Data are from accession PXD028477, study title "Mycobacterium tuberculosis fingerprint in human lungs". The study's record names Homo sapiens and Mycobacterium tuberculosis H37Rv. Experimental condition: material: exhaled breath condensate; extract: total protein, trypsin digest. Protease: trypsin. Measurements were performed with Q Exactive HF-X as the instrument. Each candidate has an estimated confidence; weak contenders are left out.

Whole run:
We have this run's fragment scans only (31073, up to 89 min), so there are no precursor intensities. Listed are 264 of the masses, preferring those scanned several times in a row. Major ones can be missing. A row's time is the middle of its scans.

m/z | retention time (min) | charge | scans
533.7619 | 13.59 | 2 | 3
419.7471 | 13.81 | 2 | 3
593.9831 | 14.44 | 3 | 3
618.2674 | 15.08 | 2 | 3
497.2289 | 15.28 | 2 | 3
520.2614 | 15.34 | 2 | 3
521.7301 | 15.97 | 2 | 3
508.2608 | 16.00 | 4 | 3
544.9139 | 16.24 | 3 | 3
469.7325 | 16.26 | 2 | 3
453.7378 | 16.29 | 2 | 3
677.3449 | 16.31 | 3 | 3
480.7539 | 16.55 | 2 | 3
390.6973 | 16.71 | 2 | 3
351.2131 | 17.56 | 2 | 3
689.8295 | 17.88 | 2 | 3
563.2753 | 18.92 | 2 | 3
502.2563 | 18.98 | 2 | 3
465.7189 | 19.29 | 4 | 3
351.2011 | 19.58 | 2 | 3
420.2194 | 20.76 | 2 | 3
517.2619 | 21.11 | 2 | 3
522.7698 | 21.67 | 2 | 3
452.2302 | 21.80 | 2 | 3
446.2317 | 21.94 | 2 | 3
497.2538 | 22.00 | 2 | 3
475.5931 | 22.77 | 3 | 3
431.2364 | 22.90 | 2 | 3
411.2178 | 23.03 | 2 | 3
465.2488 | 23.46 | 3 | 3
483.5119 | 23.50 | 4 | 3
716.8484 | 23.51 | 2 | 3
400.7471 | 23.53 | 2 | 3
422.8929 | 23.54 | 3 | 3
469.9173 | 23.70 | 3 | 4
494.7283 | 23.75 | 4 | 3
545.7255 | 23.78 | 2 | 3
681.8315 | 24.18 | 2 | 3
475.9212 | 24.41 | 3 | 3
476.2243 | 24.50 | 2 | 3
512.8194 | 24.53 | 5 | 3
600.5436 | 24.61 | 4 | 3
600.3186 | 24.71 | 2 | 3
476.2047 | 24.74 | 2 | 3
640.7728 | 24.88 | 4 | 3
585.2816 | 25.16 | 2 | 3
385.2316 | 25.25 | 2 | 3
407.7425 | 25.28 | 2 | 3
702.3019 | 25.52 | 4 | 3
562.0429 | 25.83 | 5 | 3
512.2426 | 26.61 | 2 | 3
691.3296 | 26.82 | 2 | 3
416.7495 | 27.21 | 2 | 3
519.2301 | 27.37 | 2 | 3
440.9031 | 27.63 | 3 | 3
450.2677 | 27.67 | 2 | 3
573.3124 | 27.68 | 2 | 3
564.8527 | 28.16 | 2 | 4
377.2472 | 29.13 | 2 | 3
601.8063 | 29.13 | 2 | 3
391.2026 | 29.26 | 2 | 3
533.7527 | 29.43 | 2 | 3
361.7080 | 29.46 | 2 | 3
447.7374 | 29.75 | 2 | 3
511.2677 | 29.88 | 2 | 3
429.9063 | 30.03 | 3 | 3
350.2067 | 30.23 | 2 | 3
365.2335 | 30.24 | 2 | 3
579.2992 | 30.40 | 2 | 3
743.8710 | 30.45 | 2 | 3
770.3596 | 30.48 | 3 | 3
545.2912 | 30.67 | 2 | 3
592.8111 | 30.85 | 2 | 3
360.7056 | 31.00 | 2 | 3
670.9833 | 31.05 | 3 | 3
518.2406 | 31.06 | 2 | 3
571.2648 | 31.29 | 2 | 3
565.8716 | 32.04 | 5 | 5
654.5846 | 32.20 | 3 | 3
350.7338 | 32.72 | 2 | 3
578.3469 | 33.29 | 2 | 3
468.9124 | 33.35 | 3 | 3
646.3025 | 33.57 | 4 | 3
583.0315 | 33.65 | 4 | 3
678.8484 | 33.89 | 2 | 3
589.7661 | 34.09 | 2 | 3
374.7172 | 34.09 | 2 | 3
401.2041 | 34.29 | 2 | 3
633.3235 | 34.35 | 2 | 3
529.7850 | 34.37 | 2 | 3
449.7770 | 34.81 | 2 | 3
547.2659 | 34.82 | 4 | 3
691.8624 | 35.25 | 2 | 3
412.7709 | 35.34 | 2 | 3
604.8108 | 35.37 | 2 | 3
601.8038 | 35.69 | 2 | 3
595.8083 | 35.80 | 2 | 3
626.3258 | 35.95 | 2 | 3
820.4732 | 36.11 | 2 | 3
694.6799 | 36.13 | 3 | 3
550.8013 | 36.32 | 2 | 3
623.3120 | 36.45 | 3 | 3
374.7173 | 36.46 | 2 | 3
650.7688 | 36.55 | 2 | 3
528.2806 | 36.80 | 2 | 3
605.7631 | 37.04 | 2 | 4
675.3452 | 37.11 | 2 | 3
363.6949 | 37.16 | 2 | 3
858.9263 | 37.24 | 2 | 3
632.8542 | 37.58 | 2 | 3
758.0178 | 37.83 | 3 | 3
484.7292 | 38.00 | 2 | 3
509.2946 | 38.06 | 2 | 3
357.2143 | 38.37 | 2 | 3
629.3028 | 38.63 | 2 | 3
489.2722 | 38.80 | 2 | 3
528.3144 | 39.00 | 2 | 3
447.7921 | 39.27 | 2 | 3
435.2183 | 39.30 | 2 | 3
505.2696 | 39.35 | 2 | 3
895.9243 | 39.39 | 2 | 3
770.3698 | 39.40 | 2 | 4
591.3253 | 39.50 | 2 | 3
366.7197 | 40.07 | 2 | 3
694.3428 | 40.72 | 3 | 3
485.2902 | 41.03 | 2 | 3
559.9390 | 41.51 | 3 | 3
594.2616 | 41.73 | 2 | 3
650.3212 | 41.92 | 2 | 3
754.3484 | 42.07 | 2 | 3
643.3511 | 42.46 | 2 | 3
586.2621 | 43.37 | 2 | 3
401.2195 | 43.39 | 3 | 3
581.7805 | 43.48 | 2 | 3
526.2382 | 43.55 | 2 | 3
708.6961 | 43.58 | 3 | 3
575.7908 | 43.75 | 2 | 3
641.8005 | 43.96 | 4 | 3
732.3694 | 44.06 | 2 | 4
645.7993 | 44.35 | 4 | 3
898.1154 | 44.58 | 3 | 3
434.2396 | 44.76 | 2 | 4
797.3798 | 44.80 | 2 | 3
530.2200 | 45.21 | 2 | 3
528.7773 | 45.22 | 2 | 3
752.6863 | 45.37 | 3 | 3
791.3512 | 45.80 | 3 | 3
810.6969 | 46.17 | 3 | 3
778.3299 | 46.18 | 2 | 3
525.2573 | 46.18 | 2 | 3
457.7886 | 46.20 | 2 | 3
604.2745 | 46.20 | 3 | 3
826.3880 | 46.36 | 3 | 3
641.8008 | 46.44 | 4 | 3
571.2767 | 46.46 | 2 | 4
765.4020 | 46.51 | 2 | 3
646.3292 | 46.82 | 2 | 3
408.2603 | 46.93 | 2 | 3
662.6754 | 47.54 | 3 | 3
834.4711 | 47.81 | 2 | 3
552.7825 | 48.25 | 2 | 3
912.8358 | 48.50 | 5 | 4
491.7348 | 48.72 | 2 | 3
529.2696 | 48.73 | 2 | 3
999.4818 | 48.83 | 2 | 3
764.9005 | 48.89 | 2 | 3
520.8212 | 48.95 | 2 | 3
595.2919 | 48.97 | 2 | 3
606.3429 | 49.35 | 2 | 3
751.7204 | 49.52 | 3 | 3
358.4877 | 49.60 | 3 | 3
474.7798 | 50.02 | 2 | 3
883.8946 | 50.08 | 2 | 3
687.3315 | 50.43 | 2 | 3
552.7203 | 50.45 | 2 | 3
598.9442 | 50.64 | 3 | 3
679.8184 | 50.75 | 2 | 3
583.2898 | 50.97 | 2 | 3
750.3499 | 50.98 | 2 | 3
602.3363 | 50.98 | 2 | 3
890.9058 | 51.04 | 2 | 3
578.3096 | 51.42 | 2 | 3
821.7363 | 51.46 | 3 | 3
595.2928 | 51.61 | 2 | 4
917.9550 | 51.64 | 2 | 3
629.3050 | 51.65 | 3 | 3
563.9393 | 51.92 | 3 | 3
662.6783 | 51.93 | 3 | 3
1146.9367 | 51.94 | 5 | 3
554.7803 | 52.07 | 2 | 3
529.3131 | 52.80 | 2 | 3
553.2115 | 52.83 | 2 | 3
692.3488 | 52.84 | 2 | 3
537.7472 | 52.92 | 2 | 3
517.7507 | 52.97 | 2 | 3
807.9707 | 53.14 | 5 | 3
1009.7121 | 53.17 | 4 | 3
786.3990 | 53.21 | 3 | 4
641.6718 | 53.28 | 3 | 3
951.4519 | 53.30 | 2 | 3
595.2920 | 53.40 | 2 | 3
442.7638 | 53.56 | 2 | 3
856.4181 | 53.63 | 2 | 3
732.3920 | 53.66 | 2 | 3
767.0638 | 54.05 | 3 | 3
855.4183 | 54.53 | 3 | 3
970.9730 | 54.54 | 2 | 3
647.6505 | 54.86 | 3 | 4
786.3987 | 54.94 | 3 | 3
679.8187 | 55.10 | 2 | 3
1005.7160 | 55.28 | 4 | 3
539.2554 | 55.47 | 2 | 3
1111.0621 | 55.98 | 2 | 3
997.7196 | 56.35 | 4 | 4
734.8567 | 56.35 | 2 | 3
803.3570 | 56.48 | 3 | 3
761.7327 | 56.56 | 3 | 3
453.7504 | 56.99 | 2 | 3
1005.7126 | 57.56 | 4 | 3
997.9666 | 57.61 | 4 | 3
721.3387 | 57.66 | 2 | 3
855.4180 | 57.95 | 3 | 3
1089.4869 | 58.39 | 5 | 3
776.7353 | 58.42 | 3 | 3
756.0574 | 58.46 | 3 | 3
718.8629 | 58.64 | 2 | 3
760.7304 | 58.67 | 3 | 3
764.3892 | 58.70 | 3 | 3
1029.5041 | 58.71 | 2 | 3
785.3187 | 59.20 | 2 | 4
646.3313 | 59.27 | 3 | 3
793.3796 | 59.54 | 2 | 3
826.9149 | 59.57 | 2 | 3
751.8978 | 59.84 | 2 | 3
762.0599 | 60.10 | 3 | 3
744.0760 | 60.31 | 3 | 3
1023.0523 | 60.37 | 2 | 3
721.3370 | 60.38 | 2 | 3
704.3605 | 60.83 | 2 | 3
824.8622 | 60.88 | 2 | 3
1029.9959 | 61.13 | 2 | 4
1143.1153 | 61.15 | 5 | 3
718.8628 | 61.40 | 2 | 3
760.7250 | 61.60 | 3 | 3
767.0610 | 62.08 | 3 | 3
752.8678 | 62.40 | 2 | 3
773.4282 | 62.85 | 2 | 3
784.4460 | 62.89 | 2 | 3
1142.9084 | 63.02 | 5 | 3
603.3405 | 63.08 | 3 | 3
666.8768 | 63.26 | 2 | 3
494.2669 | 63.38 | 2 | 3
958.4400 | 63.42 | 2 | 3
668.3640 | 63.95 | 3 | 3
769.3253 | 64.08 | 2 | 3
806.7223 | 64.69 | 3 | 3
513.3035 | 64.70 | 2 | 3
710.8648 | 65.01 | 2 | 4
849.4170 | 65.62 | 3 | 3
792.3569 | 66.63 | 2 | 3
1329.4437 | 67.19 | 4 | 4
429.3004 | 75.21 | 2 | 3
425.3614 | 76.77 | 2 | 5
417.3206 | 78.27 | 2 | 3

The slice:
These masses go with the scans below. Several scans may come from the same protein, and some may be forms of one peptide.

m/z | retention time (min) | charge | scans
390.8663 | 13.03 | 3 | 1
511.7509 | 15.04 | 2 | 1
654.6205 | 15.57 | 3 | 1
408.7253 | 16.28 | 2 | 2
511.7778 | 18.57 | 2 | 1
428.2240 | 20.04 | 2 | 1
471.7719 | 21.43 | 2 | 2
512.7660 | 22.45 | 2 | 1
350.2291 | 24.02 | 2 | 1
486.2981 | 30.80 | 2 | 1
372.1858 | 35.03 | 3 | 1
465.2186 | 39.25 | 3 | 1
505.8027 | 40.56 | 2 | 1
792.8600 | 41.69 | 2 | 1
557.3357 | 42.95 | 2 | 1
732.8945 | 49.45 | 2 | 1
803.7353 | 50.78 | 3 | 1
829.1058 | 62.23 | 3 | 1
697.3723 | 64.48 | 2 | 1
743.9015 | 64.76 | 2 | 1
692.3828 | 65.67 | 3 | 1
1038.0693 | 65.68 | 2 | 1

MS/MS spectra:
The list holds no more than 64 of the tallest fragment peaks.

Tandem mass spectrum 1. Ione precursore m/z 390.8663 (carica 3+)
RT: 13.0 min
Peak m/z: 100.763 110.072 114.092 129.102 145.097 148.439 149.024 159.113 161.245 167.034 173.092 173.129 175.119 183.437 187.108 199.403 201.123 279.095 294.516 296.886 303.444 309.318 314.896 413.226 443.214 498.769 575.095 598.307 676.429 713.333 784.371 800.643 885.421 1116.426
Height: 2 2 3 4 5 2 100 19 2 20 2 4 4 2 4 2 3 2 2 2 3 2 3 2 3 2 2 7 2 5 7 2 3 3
Annotation: 175.119 [y1]; 413.226 [y3]; 598.307 [y5]; 713.333 [y6]; 784.371 [y7]; 885.421 [y8]; 443.214 [y8^2]; 187.108 [b2]; 159.113 [a2]; 110.072 [immonium H]
Candidates, best first:
1. SVVTADGQTHR (firm)
Protein: Thioredoxin reductase (trxB, P9WHH1, Mycobacterium tuberculosis)

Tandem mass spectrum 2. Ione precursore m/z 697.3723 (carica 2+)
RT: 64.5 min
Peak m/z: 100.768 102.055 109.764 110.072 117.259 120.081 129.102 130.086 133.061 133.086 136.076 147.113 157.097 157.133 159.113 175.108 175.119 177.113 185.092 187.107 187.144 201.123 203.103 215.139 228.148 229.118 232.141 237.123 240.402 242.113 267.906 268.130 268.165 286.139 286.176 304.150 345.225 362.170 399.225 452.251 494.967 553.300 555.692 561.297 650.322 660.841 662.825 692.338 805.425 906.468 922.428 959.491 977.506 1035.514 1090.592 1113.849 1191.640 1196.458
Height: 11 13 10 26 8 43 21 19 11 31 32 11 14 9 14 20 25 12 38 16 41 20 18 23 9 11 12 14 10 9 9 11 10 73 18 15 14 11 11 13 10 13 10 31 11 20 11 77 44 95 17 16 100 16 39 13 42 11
Annotation: 175.119 [y1]; 232.141 [y2]; 345.225 [y3]; 561.297 [y5]; 692.338 [y6]; 805.425 [y7]; 906.468 [y8]; 977.506 [y9]; 1090.592 [y10]; 1191.640 [y11]; 203.103 [b2]; 304.150 [b3]; 959.491 [y9-H2O]; 185.092 [b2-H2O]; 286.139 [b3-H2O]; 399.225 [b4-H2O]; 175.108 [a2]; 187.144 [int TL-CO]; 215.139 [int TL]; 268.165 [int TLA-H2O]; 286.176 [int TLA]; 102.055 [immonium E]
Candidates, best first:
1. TTTLATIMSEIGR (firm)
Protein: ESX-5 secretion system protein EccC5 (eccC5, P9WNA5, Mycobacterium tuberculosis)

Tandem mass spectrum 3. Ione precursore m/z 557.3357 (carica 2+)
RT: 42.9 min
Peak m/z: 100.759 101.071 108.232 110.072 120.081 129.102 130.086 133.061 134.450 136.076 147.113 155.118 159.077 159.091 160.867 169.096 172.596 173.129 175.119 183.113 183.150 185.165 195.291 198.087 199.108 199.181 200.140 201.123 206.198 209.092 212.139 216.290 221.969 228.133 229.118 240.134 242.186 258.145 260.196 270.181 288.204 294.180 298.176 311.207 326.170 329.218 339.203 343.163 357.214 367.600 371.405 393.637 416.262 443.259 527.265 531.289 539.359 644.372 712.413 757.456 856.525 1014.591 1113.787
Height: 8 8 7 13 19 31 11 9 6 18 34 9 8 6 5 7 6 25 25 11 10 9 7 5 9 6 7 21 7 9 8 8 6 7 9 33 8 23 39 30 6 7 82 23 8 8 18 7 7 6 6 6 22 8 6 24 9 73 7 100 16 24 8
Annotation: 175.119 [y1]; 288.204 [y2]; 416.262 [y3]; 531.289 [y4]; 644.372 [y5]; 757.456 [y6]; 856.525 [y7]; 1014.591 [y9]; 258.145 [b3]; 357.214 [b4]; 240.134 [b3-H2O]; 339.203 [b4-H2O]; 129.102 [a2]; 329.218 [a4]; 101.071 [immonium Q]
Candidates, best first:
1. VGTVIIDQLR (firm)
Protein: ESX-5 secretion system protein EccC5 (eccC5, P9WNA5, Mycobacterium tuberculosis)

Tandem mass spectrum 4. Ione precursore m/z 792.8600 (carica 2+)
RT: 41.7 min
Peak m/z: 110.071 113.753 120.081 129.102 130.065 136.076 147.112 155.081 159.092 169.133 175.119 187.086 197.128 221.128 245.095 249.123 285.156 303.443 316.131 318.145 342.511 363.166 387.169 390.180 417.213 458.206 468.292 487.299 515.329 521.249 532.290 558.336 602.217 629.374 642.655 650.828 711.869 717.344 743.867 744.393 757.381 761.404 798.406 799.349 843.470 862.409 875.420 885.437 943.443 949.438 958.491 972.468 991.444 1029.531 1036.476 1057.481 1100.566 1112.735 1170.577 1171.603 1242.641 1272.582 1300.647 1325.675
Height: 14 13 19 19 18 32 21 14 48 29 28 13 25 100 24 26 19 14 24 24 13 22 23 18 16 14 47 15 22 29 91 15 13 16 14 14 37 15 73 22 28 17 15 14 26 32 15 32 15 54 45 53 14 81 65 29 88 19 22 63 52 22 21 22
Annotation: 175.119 [y1]; 532.290 [y4]; 862.409 [y8]; 949.438 [y9]; 1036.476 [y10]; 249.123 [b2]; 363.166 [b4]; 468.292 [y4-CH4SO]; 798.406 [y8-CH4SO]; 885.437 [y9-CH4SO]; 972.468 [y10-CH4SO]; 221.128 [a2]; 120.081 [immonium F]; 159.092 [immonium W]
Candidates, best first:
1. TFGGWSSAGSDPM(ox)LR (good)
Protein: ESX-5 secretion system protein EccC5 (eccC5, P9WNA5, Mycobacterium tuberculosis)

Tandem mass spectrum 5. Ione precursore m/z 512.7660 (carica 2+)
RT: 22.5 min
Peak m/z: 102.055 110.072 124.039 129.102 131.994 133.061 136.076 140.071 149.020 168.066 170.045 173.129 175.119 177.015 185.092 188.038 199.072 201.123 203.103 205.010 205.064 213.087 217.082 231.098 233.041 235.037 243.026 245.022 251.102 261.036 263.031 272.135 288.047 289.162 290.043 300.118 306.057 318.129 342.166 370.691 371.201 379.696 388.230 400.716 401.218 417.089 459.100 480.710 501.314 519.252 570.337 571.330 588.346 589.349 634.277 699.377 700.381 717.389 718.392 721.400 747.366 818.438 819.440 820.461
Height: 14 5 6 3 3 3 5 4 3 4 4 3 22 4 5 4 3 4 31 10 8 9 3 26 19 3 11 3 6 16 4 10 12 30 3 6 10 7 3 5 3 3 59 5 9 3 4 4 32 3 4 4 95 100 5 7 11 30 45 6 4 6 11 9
Annotation: 175.119 [y1]; 721.400 [y6]; 820.461 [y7]; 205.064 [b2]; 136.076 [immonium Y]
Candidates, best first:
1. GM(ox)VAVNYVR (good)
Protein: ESX-5 secretion system protein EccC5 (eccC5, P9WNA5, Mycobacterium tuberculosis)

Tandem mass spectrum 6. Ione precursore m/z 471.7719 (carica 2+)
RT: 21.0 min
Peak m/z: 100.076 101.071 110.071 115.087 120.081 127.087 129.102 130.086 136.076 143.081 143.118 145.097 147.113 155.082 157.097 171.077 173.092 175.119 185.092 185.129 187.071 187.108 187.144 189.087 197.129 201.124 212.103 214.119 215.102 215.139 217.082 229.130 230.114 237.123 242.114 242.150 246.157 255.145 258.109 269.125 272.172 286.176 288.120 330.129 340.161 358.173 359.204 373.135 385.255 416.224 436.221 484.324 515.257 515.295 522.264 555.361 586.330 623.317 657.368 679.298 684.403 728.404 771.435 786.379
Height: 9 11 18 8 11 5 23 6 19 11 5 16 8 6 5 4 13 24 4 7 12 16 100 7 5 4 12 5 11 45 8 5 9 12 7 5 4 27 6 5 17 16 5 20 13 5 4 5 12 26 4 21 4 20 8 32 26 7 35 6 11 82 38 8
Annotation: 175.119 [y1]; 272.172 [y2]; 359.204 [y3]; 416.224 [y4]; 515.295 [y5]; 586.330 [y6]; 657.368 [y7]; 728.404 [y8]; 215.139 [b2]; 286.176 [b3]; 255.145 [y2-NH3]; 197.129 [b2-H2O]; 187.144 [a2]; 115.087 [int AA-CO]; 129.102 [int VG-CO]; 143.081 [int AA]; 157.097 [int VG]; 185.092 [int SP]; 185.129 [int LA]; 214.119 [int AAA]; 242.114 [int GSP]; 242.150 [int AAV]
Candidates, best first:
1. TLAAAVGSPR (firm)
Protein: ESX-5 secretion system protein EccC5 (eccC5, P9WNA5, Mycobacterium tuberculosis)

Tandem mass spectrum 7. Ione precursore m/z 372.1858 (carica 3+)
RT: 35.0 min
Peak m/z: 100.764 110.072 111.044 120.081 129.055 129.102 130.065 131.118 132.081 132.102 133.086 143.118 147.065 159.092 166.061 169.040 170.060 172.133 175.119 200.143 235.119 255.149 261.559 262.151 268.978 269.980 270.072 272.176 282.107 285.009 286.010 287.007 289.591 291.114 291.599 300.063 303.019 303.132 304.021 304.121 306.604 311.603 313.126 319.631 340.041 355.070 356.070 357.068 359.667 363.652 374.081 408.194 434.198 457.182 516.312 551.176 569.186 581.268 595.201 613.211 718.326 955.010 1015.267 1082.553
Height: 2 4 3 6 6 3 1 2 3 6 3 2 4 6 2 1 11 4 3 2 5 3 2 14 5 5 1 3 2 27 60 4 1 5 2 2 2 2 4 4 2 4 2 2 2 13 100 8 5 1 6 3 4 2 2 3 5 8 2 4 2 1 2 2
Annotation: 175.119 [y1]; 262.151 [y2]; 434.198 [y4]; 581.268 [y5]; 718.326 [y6]; 359.667 [y6^2]; 408.194 [y7^2]; 272.176 [a2]; 110.072 [immonium H]; 120.081 [immonium F]; 159.092 [immonium W]
Candidates, best first:
1. WLPHFGDSR (good)
Protein: ESX-5 secretion system protein EccC5 (eccC5, P9WNA5, Mycobacterium tuberculosis)

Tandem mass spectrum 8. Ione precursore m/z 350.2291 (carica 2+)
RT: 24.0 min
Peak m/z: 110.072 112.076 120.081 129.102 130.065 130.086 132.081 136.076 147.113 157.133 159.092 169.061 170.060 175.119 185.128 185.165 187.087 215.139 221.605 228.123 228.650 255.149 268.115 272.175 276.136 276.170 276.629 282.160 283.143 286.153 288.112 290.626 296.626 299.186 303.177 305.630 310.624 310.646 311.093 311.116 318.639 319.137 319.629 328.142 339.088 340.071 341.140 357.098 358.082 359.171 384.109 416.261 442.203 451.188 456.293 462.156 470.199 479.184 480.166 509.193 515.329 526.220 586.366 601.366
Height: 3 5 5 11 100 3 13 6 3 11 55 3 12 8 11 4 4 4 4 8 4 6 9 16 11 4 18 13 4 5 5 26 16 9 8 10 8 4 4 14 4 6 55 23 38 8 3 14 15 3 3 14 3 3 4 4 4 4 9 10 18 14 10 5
Annotation: 175.119 [y1]; 303.177 [y3]; 416.261 [y4]; 515.329 [y5]; 586.366 [y6]; 185.128 [b2]; 286.153 [y3-NH3]; 157.133 [a2]
Candidates, best first:
1. LAVLAGR (good)
Protein: Histidine--tRNA ligase (hisS, P9WFV5, Mycobacterium tuberculosis)

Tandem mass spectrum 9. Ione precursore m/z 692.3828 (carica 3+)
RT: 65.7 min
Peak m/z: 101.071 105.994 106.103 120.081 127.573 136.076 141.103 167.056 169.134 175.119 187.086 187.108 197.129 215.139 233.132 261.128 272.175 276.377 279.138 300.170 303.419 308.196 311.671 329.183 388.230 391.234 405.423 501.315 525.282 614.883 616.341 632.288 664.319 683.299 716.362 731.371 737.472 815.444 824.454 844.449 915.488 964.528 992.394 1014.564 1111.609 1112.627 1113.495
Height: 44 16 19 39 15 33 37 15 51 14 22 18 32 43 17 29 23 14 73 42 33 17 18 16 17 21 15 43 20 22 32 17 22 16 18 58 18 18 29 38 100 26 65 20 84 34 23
Annotation: 175.119 [y1]; 388.230 [y3]; 501.315 [y4]; 616.341 [y5]; 731.371 [y6]; 844.449 [y7]; 915.488 [y8]; 1014.564 [y9]; 1111.609 [y10]; 824.454 [y15^2]; 300.170 [b2]; 525.282 [b4]; 964.528 [b8]; 815.444 [y15-H2O^2]; 272.175 [a2]; 308.196 [int PPL]; 101.071 [immonium Q]
Candidates, best first:
1. LWQPPLTQPVAIDDLVNR (firm)
Protein: ESX-5 secretion system protein EccC5 (eccC5, P9WNA5, Mycobacterium tuberculosis)

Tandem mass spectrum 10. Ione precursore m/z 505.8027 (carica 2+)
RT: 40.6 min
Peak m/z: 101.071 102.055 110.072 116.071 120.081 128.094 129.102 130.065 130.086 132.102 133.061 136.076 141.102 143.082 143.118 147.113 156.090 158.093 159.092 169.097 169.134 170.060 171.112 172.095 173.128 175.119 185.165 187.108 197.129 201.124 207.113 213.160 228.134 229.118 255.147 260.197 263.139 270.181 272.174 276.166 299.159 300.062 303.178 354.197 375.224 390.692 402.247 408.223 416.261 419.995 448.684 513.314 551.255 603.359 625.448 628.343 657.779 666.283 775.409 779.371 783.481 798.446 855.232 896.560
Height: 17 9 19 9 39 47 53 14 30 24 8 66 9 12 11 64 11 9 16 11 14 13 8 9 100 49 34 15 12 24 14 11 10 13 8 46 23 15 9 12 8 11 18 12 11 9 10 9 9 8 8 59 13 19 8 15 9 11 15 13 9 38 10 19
Annotation: 175.119 [y1]; 303.178 [y2]; 416.261 [y3]; 513.314 [y4]; 628.343 [y5]; 798.446 [y7]; 213.160 [b2]; 270.181 [b3]; 158.093 [y1-NH3]; 185.165 [a2]; 101.071 [immonium Q]
Candidates, best first:
1. VLGIDPIQR (firm)
Protein: Conserved integral membrane protein YrbE4A. Possible ABC transporter (yrbE4A, O53546, Mycobacterium tuberculosis)

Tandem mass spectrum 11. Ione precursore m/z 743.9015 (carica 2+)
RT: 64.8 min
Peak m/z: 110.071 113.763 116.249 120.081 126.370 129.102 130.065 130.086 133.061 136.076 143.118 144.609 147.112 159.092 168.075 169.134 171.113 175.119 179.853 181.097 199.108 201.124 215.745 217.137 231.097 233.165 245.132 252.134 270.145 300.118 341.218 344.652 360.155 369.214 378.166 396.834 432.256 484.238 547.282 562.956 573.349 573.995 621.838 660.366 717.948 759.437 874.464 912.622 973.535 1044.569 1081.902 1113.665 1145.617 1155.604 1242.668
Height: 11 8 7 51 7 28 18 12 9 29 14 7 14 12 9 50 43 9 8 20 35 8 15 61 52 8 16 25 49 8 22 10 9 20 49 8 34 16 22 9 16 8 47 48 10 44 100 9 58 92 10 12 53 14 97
Annotation: 175.119 [y1]; 432.256 [y4]; 547.282 [y5]; 660.366 [y6]; 759.437 [y7]; 874.464 [y8]; 973.535 [y9]; 1044.569 [y10]; 1145.617 [y11]; 1242.668 [y12]; 621.838 [y12^2]; 245.132 [b2]; 217.137 [a2]; 143.118 [int AV-CO]; 171.113 [int AV]; 181.097 [int PT-H2O]; 199.108 [int PT]; 201.124 [int SI]; 252.134 [int PTA-H2O]; 270.145 [int PTA]; 369.214 [int PTAV]; 484.238 [int PTAVD]
Candidates, best first:
1. IMPTAVDVLDSIGR (firm)
Protein: ESX-5 secretion system protein EccC5 (eccC5, P9WNA5, Mycobacterium tuberculosis)

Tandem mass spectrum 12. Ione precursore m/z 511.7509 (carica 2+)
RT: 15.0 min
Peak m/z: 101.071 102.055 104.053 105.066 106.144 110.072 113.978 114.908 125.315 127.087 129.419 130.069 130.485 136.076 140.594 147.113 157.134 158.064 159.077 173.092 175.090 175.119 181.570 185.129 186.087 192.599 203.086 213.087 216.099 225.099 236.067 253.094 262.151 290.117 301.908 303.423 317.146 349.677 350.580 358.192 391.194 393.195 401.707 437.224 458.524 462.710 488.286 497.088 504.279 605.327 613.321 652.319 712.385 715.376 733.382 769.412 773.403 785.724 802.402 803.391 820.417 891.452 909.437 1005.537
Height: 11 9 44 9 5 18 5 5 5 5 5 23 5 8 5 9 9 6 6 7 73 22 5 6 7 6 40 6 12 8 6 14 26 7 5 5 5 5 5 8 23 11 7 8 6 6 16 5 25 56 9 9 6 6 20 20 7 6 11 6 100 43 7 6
Annotation: 175.119 [y1]; 262.151 [y2]; 391.194 [y3]; 504.279 [y4]; 605.327 [y5]; 733.382 [y6]; 820.417 [y7]; 891.452 [y8]; 203.086 [b2]; 290.117 [b3]; 715.376 [y6-H2O]; 358.192 [y6-H2O^2]; 802.402 [y7-H2O]; 803.391 [y7-NH3]; 401.707 [y7-H2O^2]; 437.224 [y8-H2O^2]; 175.090 [a2]; 159.077 [int AS]; 216.099 [int SQ]; 317.146 [int SQT]; 101.071 [immonium Q]; 102.055 [immonium E]; 104.053 [immonium M]
Candidates, best first:
1. MASQTIESR (firm)
Protein: ESX-5 secretion system protein EccC5 (eccC5, P9WNA5, Mycobacterium tuberculosis)

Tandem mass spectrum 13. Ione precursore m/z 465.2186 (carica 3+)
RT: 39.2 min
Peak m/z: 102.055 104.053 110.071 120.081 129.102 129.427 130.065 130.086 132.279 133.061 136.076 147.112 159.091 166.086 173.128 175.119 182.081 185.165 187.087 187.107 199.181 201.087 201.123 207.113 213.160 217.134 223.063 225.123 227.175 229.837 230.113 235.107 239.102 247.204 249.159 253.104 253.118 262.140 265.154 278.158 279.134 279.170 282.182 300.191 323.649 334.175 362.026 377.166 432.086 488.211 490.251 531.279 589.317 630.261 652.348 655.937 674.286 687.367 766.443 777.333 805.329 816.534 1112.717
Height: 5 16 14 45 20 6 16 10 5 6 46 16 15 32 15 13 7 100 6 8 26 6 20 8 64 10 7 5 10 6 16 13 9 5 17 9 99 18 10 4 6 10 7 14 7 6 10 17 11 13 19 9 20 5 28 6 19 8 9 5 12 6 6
Annotation: 147.112 [y1]; 262.140 [y2]; 377.166 [y3]; 490.251 [y4]; 589.317 [y5]; 488.211 [b4]; 674.286 [b5]; 805.329 [b6]; 129.102 [y1-H2O]; 130.086 [y1-NH3]; 777.333 [a6]; 104.053 [immonium M]; 159.091 [immonium W]
Candidates, best first:
1. DRDTWMVIDDK (firm)
Protein: ESX-5 secretion system protein EccC5 (eccC5, P9WNA5, Mycobacterium tuberculosis)

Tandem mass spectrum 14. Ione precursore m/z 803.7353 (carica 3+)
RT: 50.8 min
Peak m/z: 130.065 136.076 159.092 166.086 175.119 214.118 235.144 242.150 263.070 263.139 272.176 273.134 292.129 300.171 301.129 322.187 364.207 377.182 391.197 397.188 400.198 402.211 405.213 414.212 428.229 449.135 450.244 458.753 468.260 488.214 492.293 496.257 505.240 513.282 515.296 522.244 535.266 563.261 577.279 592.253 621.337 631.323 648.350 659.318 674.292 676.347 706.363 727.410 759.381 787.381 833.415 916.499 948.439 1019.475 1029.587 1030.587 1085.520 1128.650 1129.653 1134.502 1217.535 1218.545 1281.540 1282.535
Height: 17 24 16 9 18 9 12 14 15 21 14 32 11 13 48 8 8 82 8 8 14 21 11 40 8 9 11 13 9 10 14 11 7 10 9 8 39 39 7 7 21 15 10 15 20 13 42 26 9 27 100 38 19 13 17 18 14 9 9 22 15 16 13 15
Annotation: 175.119 [y1]; 492.293 [y4]; 621.337 [y5]; 833.415 [y7]; 948.439 [y8]; 1019.475 [y9]; 1134.502 [y10]; 1281.540 [y11]; 322.187 [b3]; 450.244 [b4]; 706.363 [b7]; 402.211 [b8^2]; 916.499 [b9]; 458.753 [b9^2]; 1029.587 [b10]; 515.296 [b10^2]; 1128.650 [b11]; 1217.535 [y11-CH4SO]; 449.135 [int M(ox)DAD]; 1030.587 [b10 M+1]; 1129.653 [b11 M+1]; 1218.545 [y11-CH4SO M+1]; 1282.535 [y11 M+1]
Candidates, best first:
1. ALHQANAPLLVM(ox)DADPDEGFIR (firm)
Protein: ESX-5 secretion system protein EccC5 (eccC5, P9WNA5, Mycobacterium tuberculosis)

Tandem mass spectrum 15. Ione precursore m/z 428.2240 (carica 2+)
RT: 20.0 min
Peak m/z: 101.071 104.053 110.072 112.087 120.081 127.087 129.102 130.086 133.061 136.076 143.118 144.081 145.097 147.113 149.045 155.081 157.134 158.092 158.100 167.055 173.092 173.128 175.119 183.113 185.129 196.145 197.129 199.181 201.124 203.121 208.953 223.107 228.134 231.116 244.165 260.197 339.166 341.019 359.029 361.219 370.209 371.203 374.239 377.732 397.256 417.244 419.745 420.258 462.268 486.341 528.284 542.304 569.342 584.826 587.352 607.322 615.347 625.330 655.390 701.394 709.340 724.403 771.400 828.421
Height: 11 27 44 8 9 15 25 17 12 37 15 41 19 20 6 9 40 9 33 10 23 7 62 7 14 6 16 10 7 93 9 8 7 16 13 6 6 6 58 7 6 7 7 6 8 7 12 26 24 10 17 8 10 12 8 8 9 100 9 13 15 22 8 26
Annotation: 175.119 [y1]; 361.219 [y3]; 462.268 [y4]; 625.330 [y5]; 724.403 [y6]; 231.116 [b2]; 158.092 [y1-NH3]; 607.322 [y5-H2O]; 203.121 [a2]; 104.053 [immonium M]; 112.087 [immonium R-NH3]; 136.076 [immonium Y]
Candidates, best first:
1. MVYTSVR (firm)
Protein: ESX-5 secretion system protein EccC5 (eccC5, P9WNA5, Mycobacterium tuberculosis)

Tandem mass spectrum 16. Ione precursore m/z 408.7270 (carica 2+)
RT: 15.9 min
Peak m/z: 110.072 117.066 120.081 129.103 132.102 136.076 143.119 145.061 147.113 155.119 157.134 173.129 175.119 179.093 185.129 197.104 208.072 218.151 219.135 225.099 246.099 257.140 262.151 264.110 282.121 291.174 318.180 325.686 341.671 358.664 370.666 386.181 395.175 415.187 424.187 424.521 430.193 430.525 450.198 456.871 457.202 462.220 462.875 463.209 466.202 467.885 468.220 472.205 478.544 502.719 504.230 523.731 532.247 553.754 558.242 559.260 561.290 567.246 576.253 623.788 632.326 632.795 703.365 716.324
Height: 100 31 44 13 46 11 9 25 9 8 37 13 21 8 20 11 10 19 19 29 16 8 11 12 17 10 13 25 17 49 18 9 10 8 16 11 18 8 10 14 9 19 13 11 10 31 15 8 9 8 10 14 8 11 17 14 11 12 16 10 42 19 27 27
Annotation: 147.113 [y1]; 218.151 [y2]; 462.220 [y4]; 561.290 [y5]; 632.326 [y6]; 703.365 [y7]; 185.129 [b2]; 129.103 [y1-H2O]; 157.134 [a2]
Candidates, best first:
1. LAAVEDAK (firm)
Protein: ESX-5 secretion system protein EccC5 (eccC5, P9WNA5, Mycobacterium tuberculosis)

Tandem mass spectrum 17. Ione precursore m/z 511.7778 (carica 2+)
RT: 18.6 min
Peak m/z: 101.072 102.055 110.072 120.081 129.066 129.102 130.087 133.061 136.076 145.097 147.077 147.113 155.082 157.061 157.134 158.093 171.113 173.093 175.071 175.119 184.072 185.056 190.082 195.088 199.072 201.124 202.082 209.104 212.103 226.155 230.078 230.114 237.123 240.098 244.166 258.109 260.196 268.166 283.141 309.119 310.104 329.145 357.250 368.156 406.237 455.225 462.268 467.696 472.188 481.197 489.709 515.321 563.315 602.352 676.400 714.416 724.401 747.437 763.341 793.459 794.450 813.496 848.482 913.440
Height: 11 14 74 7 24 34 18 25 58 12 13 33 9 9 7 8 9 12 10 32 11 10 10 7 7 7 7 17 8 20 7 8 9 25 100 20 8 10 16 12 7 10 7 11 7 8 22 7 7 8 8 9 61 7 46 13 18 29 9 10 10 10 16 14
Annotation: 175.119 [y1]; 462.268 [y4]; 563.315 [y5]; 676.400 [y6]; 747.437 [y7]; 848.482 [y8]; 175.071 [b2]; 158.093 [y1-NH3]; 157.061 [b2-H2O]; 258.109 [b3-H2O]; 329.145 [b4-H2O]; 147.077 [a2]
Candidates, best first:
1. SSTALTTVSR (firm)
Protein: ESX-5 secretion system protein EccC5 (eccC5, P9WNA5, Mycobacterium tuberculosis)

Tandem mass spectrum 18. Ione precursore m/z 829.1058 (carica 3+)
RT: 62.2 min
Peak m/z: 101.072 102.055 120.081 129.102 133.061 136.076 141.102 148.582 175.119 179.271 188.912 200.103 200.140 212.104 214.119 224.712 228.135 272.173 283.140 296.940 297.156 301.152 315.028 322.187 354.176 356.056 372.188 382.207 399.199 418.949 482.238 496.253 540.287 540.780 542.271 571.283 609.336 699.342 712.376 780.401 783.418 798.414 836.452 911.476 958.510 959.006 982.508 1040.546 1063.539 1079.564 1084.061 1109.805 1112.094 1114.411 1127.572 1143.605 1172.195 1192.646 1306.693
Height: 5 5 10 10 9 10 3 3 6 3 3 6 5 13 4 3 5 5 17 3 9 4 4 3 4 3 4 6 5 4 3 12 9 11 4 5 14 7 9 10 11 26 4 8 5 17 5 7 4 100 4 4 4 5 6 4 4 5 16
Annotation: 175.119 [y1]; 322.187 [y2]; 542.271 [y4]; 712.376 [y6]; 783.418 [y7]; 911.476 [y8]; 982.508 [y9]; 1079.564 [y10]; 540.287 [y10^2]; 1192.646 [y11]; 1306.693 [y12]; 301.152 [b4]; 372.188 [b5]; 571.283 [b7]; 699.342 [b9]; 798.414 [b10]; 212.104 [b3-H2O]; 283.140 [b4-H2O]; 354.176 [b5-H2O]; 482.238 [b6-H2O]; 780.401 [b10-H2O]; 200.103 [int AQ]; 200.140 [int NL-CO]; 214.119 [int VN]; 228.135 [int NL]; 297.156 [int PAQ]; 382.207 [int VPNA]; 399.199 [int NAVN]; 496.253 [int PNAVN]; 609.336 [int PNAVNL]; 101.072 [immonium Q]; 120.081 [immonium F]; 136.076 [immonium Y]
Candidates, best first:
1. TAGAAQAAGVPNAVNLPAQAGLGYFR (firm)
Protein: ESX-5 secretion system protein EccC5 (eccC5, P9WNA5, Mycobacterium tuberculosis)

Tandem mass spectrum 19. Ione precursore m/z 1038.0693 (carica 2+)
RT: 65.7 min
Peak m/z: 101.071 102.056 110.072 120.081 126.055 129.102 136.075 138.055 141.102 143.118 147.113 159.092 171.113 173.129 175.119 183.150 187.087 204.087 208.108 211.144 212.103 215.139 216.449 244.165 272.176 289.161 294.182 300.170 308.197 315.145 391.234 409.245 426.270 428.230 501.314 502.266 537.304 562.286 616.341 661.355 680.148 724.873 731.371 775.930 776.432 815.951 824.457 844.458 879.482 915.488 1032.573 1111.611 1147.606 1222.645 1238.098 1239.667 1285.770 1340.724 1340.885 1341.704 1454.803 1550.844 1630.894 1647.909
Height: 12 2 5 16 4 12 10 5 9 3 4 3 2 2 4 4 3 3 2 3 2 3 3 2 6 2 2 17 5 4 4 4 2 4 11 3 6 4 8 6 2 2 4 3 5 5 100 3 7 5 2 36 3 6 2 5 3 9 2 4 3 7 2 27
Same neutral mass as scan 9, in a different charge state and at about the same time. Shared peaks include scan 9's y1, y4, y5, y6, y7, y8, y10 and y15^2.
Annotation: 175.119 [y1]; 289.161 [y2]; 501.314 [y4]; 616.341 [y5]; 731.371 [y6]; 844.458 [y7]; 915.488 [y8]; 1111.611 [y10]; 1239.667 [y11]; 1340.724 [y12]; 1550.844 [y14]; 775.930 [y14^2]; 1647.909 [y15]; 824.457 [y15^2]; 300.170 [b2]; 428.230 [b3]; 1222.645 [y11-NH3]; 1630.894 [y15-NH3]; 815.951 [y15-NH3^2]; 879.482 [y16-H2O^2]; 272.176 [a2]; 143.118 [int VA-CO]; 171.113 [int VA]; 183.150 [int PL-CO]; 211.144 [int PL]; 215.139 [int LT]; 308.197 [int PPL]; 315.145 [int WQ]; 409.245 [int PPLT]; 537.304 [int PPLTQ]; 101.071 [immonium Q]; 159.092 [immonium W]; 776.432 [y14^2 M+1]
Candidates, best first:
1. LWQPPLTQPVAIDDLVNR (firm)
Protein: ESX-5 secretion system protein EccC5 (eccC5, P9WNA5, Mycobacterium tuberculosis)

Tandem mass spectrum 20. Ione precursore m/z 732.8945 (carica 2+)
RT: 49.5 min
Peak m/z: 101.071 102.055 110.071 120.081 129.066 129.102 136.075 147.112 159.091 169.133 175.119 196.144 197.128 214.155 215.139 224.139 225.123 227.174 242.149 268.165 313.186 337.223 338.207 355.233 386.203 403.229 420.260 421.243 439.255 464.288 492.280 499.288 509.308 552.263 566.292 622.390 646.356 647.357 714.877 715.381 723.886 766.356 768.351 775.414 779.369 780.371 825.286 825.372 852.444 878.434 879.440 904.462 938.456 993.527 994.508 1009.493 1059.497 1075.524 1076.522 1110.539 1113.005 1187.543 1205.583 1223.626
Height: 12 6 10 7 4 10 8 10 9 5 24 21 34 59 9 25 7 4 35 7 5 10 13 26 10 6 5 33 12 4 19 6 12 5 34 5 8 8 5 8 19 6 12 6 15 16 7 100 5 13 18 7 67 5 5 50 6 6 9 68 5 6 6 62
Annotation: 175.119 [y1]; 403.229 [y3]; 566.292 [y4]; 768.351 [y6]; 825.372 [y7]; 938.456 [y8]; 1009.493 [y9]; 1110.539 [y10]; 1223.626 [y11]; 242.149 [b2]; 355.233 [b3]; 386.203 [y3-NH3]; 224.139 [b2-H2O]; 225.123 [b2-NH3]; 337.223 [b3-H2O]; 338.207 [b3-NH3]; 439.255 [b4-NH3]; 509.308 [b5-H2O]; 622.390 [b6-H2O]; 101.071 [a1]; 214.155 [a2]; 723.886 [precursor-H2O^2]; 197.128 [int LT-H2O]; 215.139 [int LT]; 227.174 [int LL]; 102.055 [immonium E]; 136.075 [immonium Y]
Candidates, best first:
1. QLLTALGSDYVER (good)
Protein: ESX-5 secretion system protein EccC5 (eccC5, P9WNA5, Mycobacterium tuberculosis)

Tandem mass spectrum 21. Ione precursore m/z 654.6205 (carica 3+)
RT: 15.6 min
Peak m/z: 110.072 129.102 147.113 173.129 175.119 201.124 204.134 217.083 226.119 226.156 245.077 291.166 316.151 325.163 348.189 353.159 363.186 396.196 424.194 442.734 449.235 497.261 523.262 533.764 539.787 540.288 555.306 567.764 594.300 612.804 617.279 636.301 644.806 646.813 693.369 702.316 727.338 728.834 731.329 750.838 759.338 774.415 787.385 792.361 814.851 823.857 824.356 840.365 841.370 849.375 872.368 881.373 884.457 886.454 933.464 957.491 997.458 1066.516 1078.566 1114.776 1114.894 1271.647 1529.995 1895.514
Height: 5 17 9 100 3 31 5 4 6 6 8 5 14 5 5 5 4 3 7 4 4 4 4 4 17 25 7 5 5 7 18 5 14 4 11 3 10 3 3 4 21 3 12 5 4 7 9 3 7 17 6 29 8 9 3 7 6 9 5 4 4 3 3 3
Annotation: 147.113 [y1]; 204.134 [y2]; 291.166 [y3]; 348.189 [y4]; 449.235 [y5]; 841.370 [y9]; 997.458 [y11]; 567.764 [y12^2]; 644.806 [y14^2]; 702.316 [y15^2]; 759.338 [y17^2]; 823.857 [y18^2]; 881.373 [y19^2]; 201.124 [b2]; 316.151 [b3]; 129.102 [y1-H2O]; 824.356 [y9-NH3]; 933.464 [y11-CH4SO]; 612.804 [y14-CH4SO^2]; 727.338 [y17-CH4SO^2]; 814.851 [y18-H2O^2]; 849.375 [y19-CH4SO^2]; 872.368 [y19-H2O^2]; 173.129 [a2]; 217.083 [int DE-CO]; 245.077 [int DE]; 110.072 [immonium H]
Candidates, best first:
1. SLDEGGDGPHGVM(ox)SGTTGSGK (firm)
Protein: ESX-5 secretion system protein EccC5 (eccC5, P9WNA5, Mycobacterium tuberculosis)

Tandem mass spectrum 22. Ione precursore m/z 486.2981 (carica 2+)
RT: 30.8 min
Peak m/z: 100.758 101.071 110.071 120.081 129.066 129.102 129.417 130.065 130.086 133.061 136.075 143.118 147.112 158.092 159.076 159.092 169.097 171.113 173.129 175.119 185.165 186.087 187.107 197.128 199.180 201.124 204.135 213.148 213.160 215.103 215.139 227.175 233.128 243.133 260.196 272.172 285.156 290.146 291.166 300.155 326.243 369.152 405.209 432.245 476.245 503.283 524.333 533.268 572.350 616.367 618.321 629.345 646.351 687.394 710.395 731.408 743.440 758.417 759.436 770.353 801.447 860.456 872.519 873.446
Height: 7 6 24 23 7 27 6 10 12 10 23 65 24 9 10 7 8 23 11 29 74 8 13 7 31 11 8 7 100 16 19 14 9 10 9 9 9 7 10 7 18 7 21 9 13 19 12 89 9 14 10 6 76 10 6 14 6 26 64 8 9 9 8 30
Annotation: 147.112 [y1]; 204.135 [y2]; 291.166 [y3]; 405.209 [y5]; 476.245 [y6]; 533.268 [y7]; 646.351 [y8]; 759.436 [y9]; 872.519 [y10]; 213.160 [b2]; 326.243 [b3]; 129.102 [y1-H2O]; 130.086 [y1-NH3]; 187.107 [y2-NH3]; 185.165 [a2]; 101.071 [int GA-CO]; 129.066 [int GA]; 143.118 [int LG-CO]; 171.113 [int LG]; 186.087 [int GAG]; 199.180 [int LI-CO]; 227.175 [int LI]
Candidates, best first:
1. VLILGAGGSGK (firm)
Protein: ESX-5 secretion system protein EccC5 (eccC5, P9WNA5, Mycobacterium tuberculosis)

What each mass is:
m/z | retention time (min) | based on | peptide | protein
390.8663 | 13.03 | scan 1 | SVVTADGQTHR | trxB
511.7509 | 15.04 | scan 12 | MASQTIESR | eccC5
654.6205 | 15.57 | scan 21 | SLDEGGDGPHGVM(ox)SGTTGSGK | eccC5
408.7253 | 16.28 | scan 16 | LAAVEDAK | eccC5
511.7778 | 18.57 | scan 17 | SSTALTTVSR | eccC5
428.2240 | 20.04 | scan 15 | MVYTSVR | eccC5
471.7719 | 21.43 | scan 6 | TLAAAVGSPR | eccC5
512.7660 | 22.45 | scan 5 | GM(ox)VAVNYVR | eccC5
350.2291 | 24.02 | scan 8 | LAVLAGR | hisS
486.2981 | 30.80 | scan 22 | VLILGAGGSGK | eccC5
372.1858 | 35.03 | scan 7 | WLPHFGDSR | eccC5
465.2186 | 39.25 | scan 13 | DRDTWMVIDDK | eccC5
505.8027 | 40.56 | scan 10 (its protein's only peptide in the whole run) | VLGIDPIQR | yrbE4A (rests on one peptide)
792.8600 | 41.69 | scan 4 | TFGGWSSAGSDPM(ox)LR | eccC5
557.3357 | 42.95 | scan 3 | VGTVIIDQLR | eccC5
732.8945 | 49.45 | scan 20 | QLLTALGSDYVER | eccC5
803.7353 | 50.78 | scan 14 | ALHQANAPLLVM(ox)DADPDEGFIR | eccC5
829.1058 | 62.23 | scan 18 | TAGAAQAAGVPNAVNLPAQAGLGYFR | eccC5
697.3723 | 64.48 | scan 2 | TTTLATIMSEIGR | eccC5
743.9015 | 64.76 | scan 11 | IMPTAVDVLDSIGR | eccC5
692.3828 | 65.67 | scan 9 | LWQPPLTQPVAIDDLVNR | eccC5
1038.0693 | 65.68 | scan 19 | LWQPPLTQPVAIDDLVNR | eccC5

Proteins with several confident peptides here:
- Scans 2, 3, 4, 5, 6, 7, 9, 11, 12, 13, 14, 15, 16, 17, 18, 19, 20, 21 and 22: 18 peptides of ESX-5 secretion system protein EccC5 (eccC5, P9WNA5, Mycobacterium tuberculosis). These scans cover residues 138-147, 267-275, 285-291, 379-389, 485-505, 623-636, 647-655, 673-698, 792-801, 810-827, 872-882, 910-919, 1045-1052, 1069-1077, 1185-1197, 1226-1238 and 1322-1358 of its 1391 residues.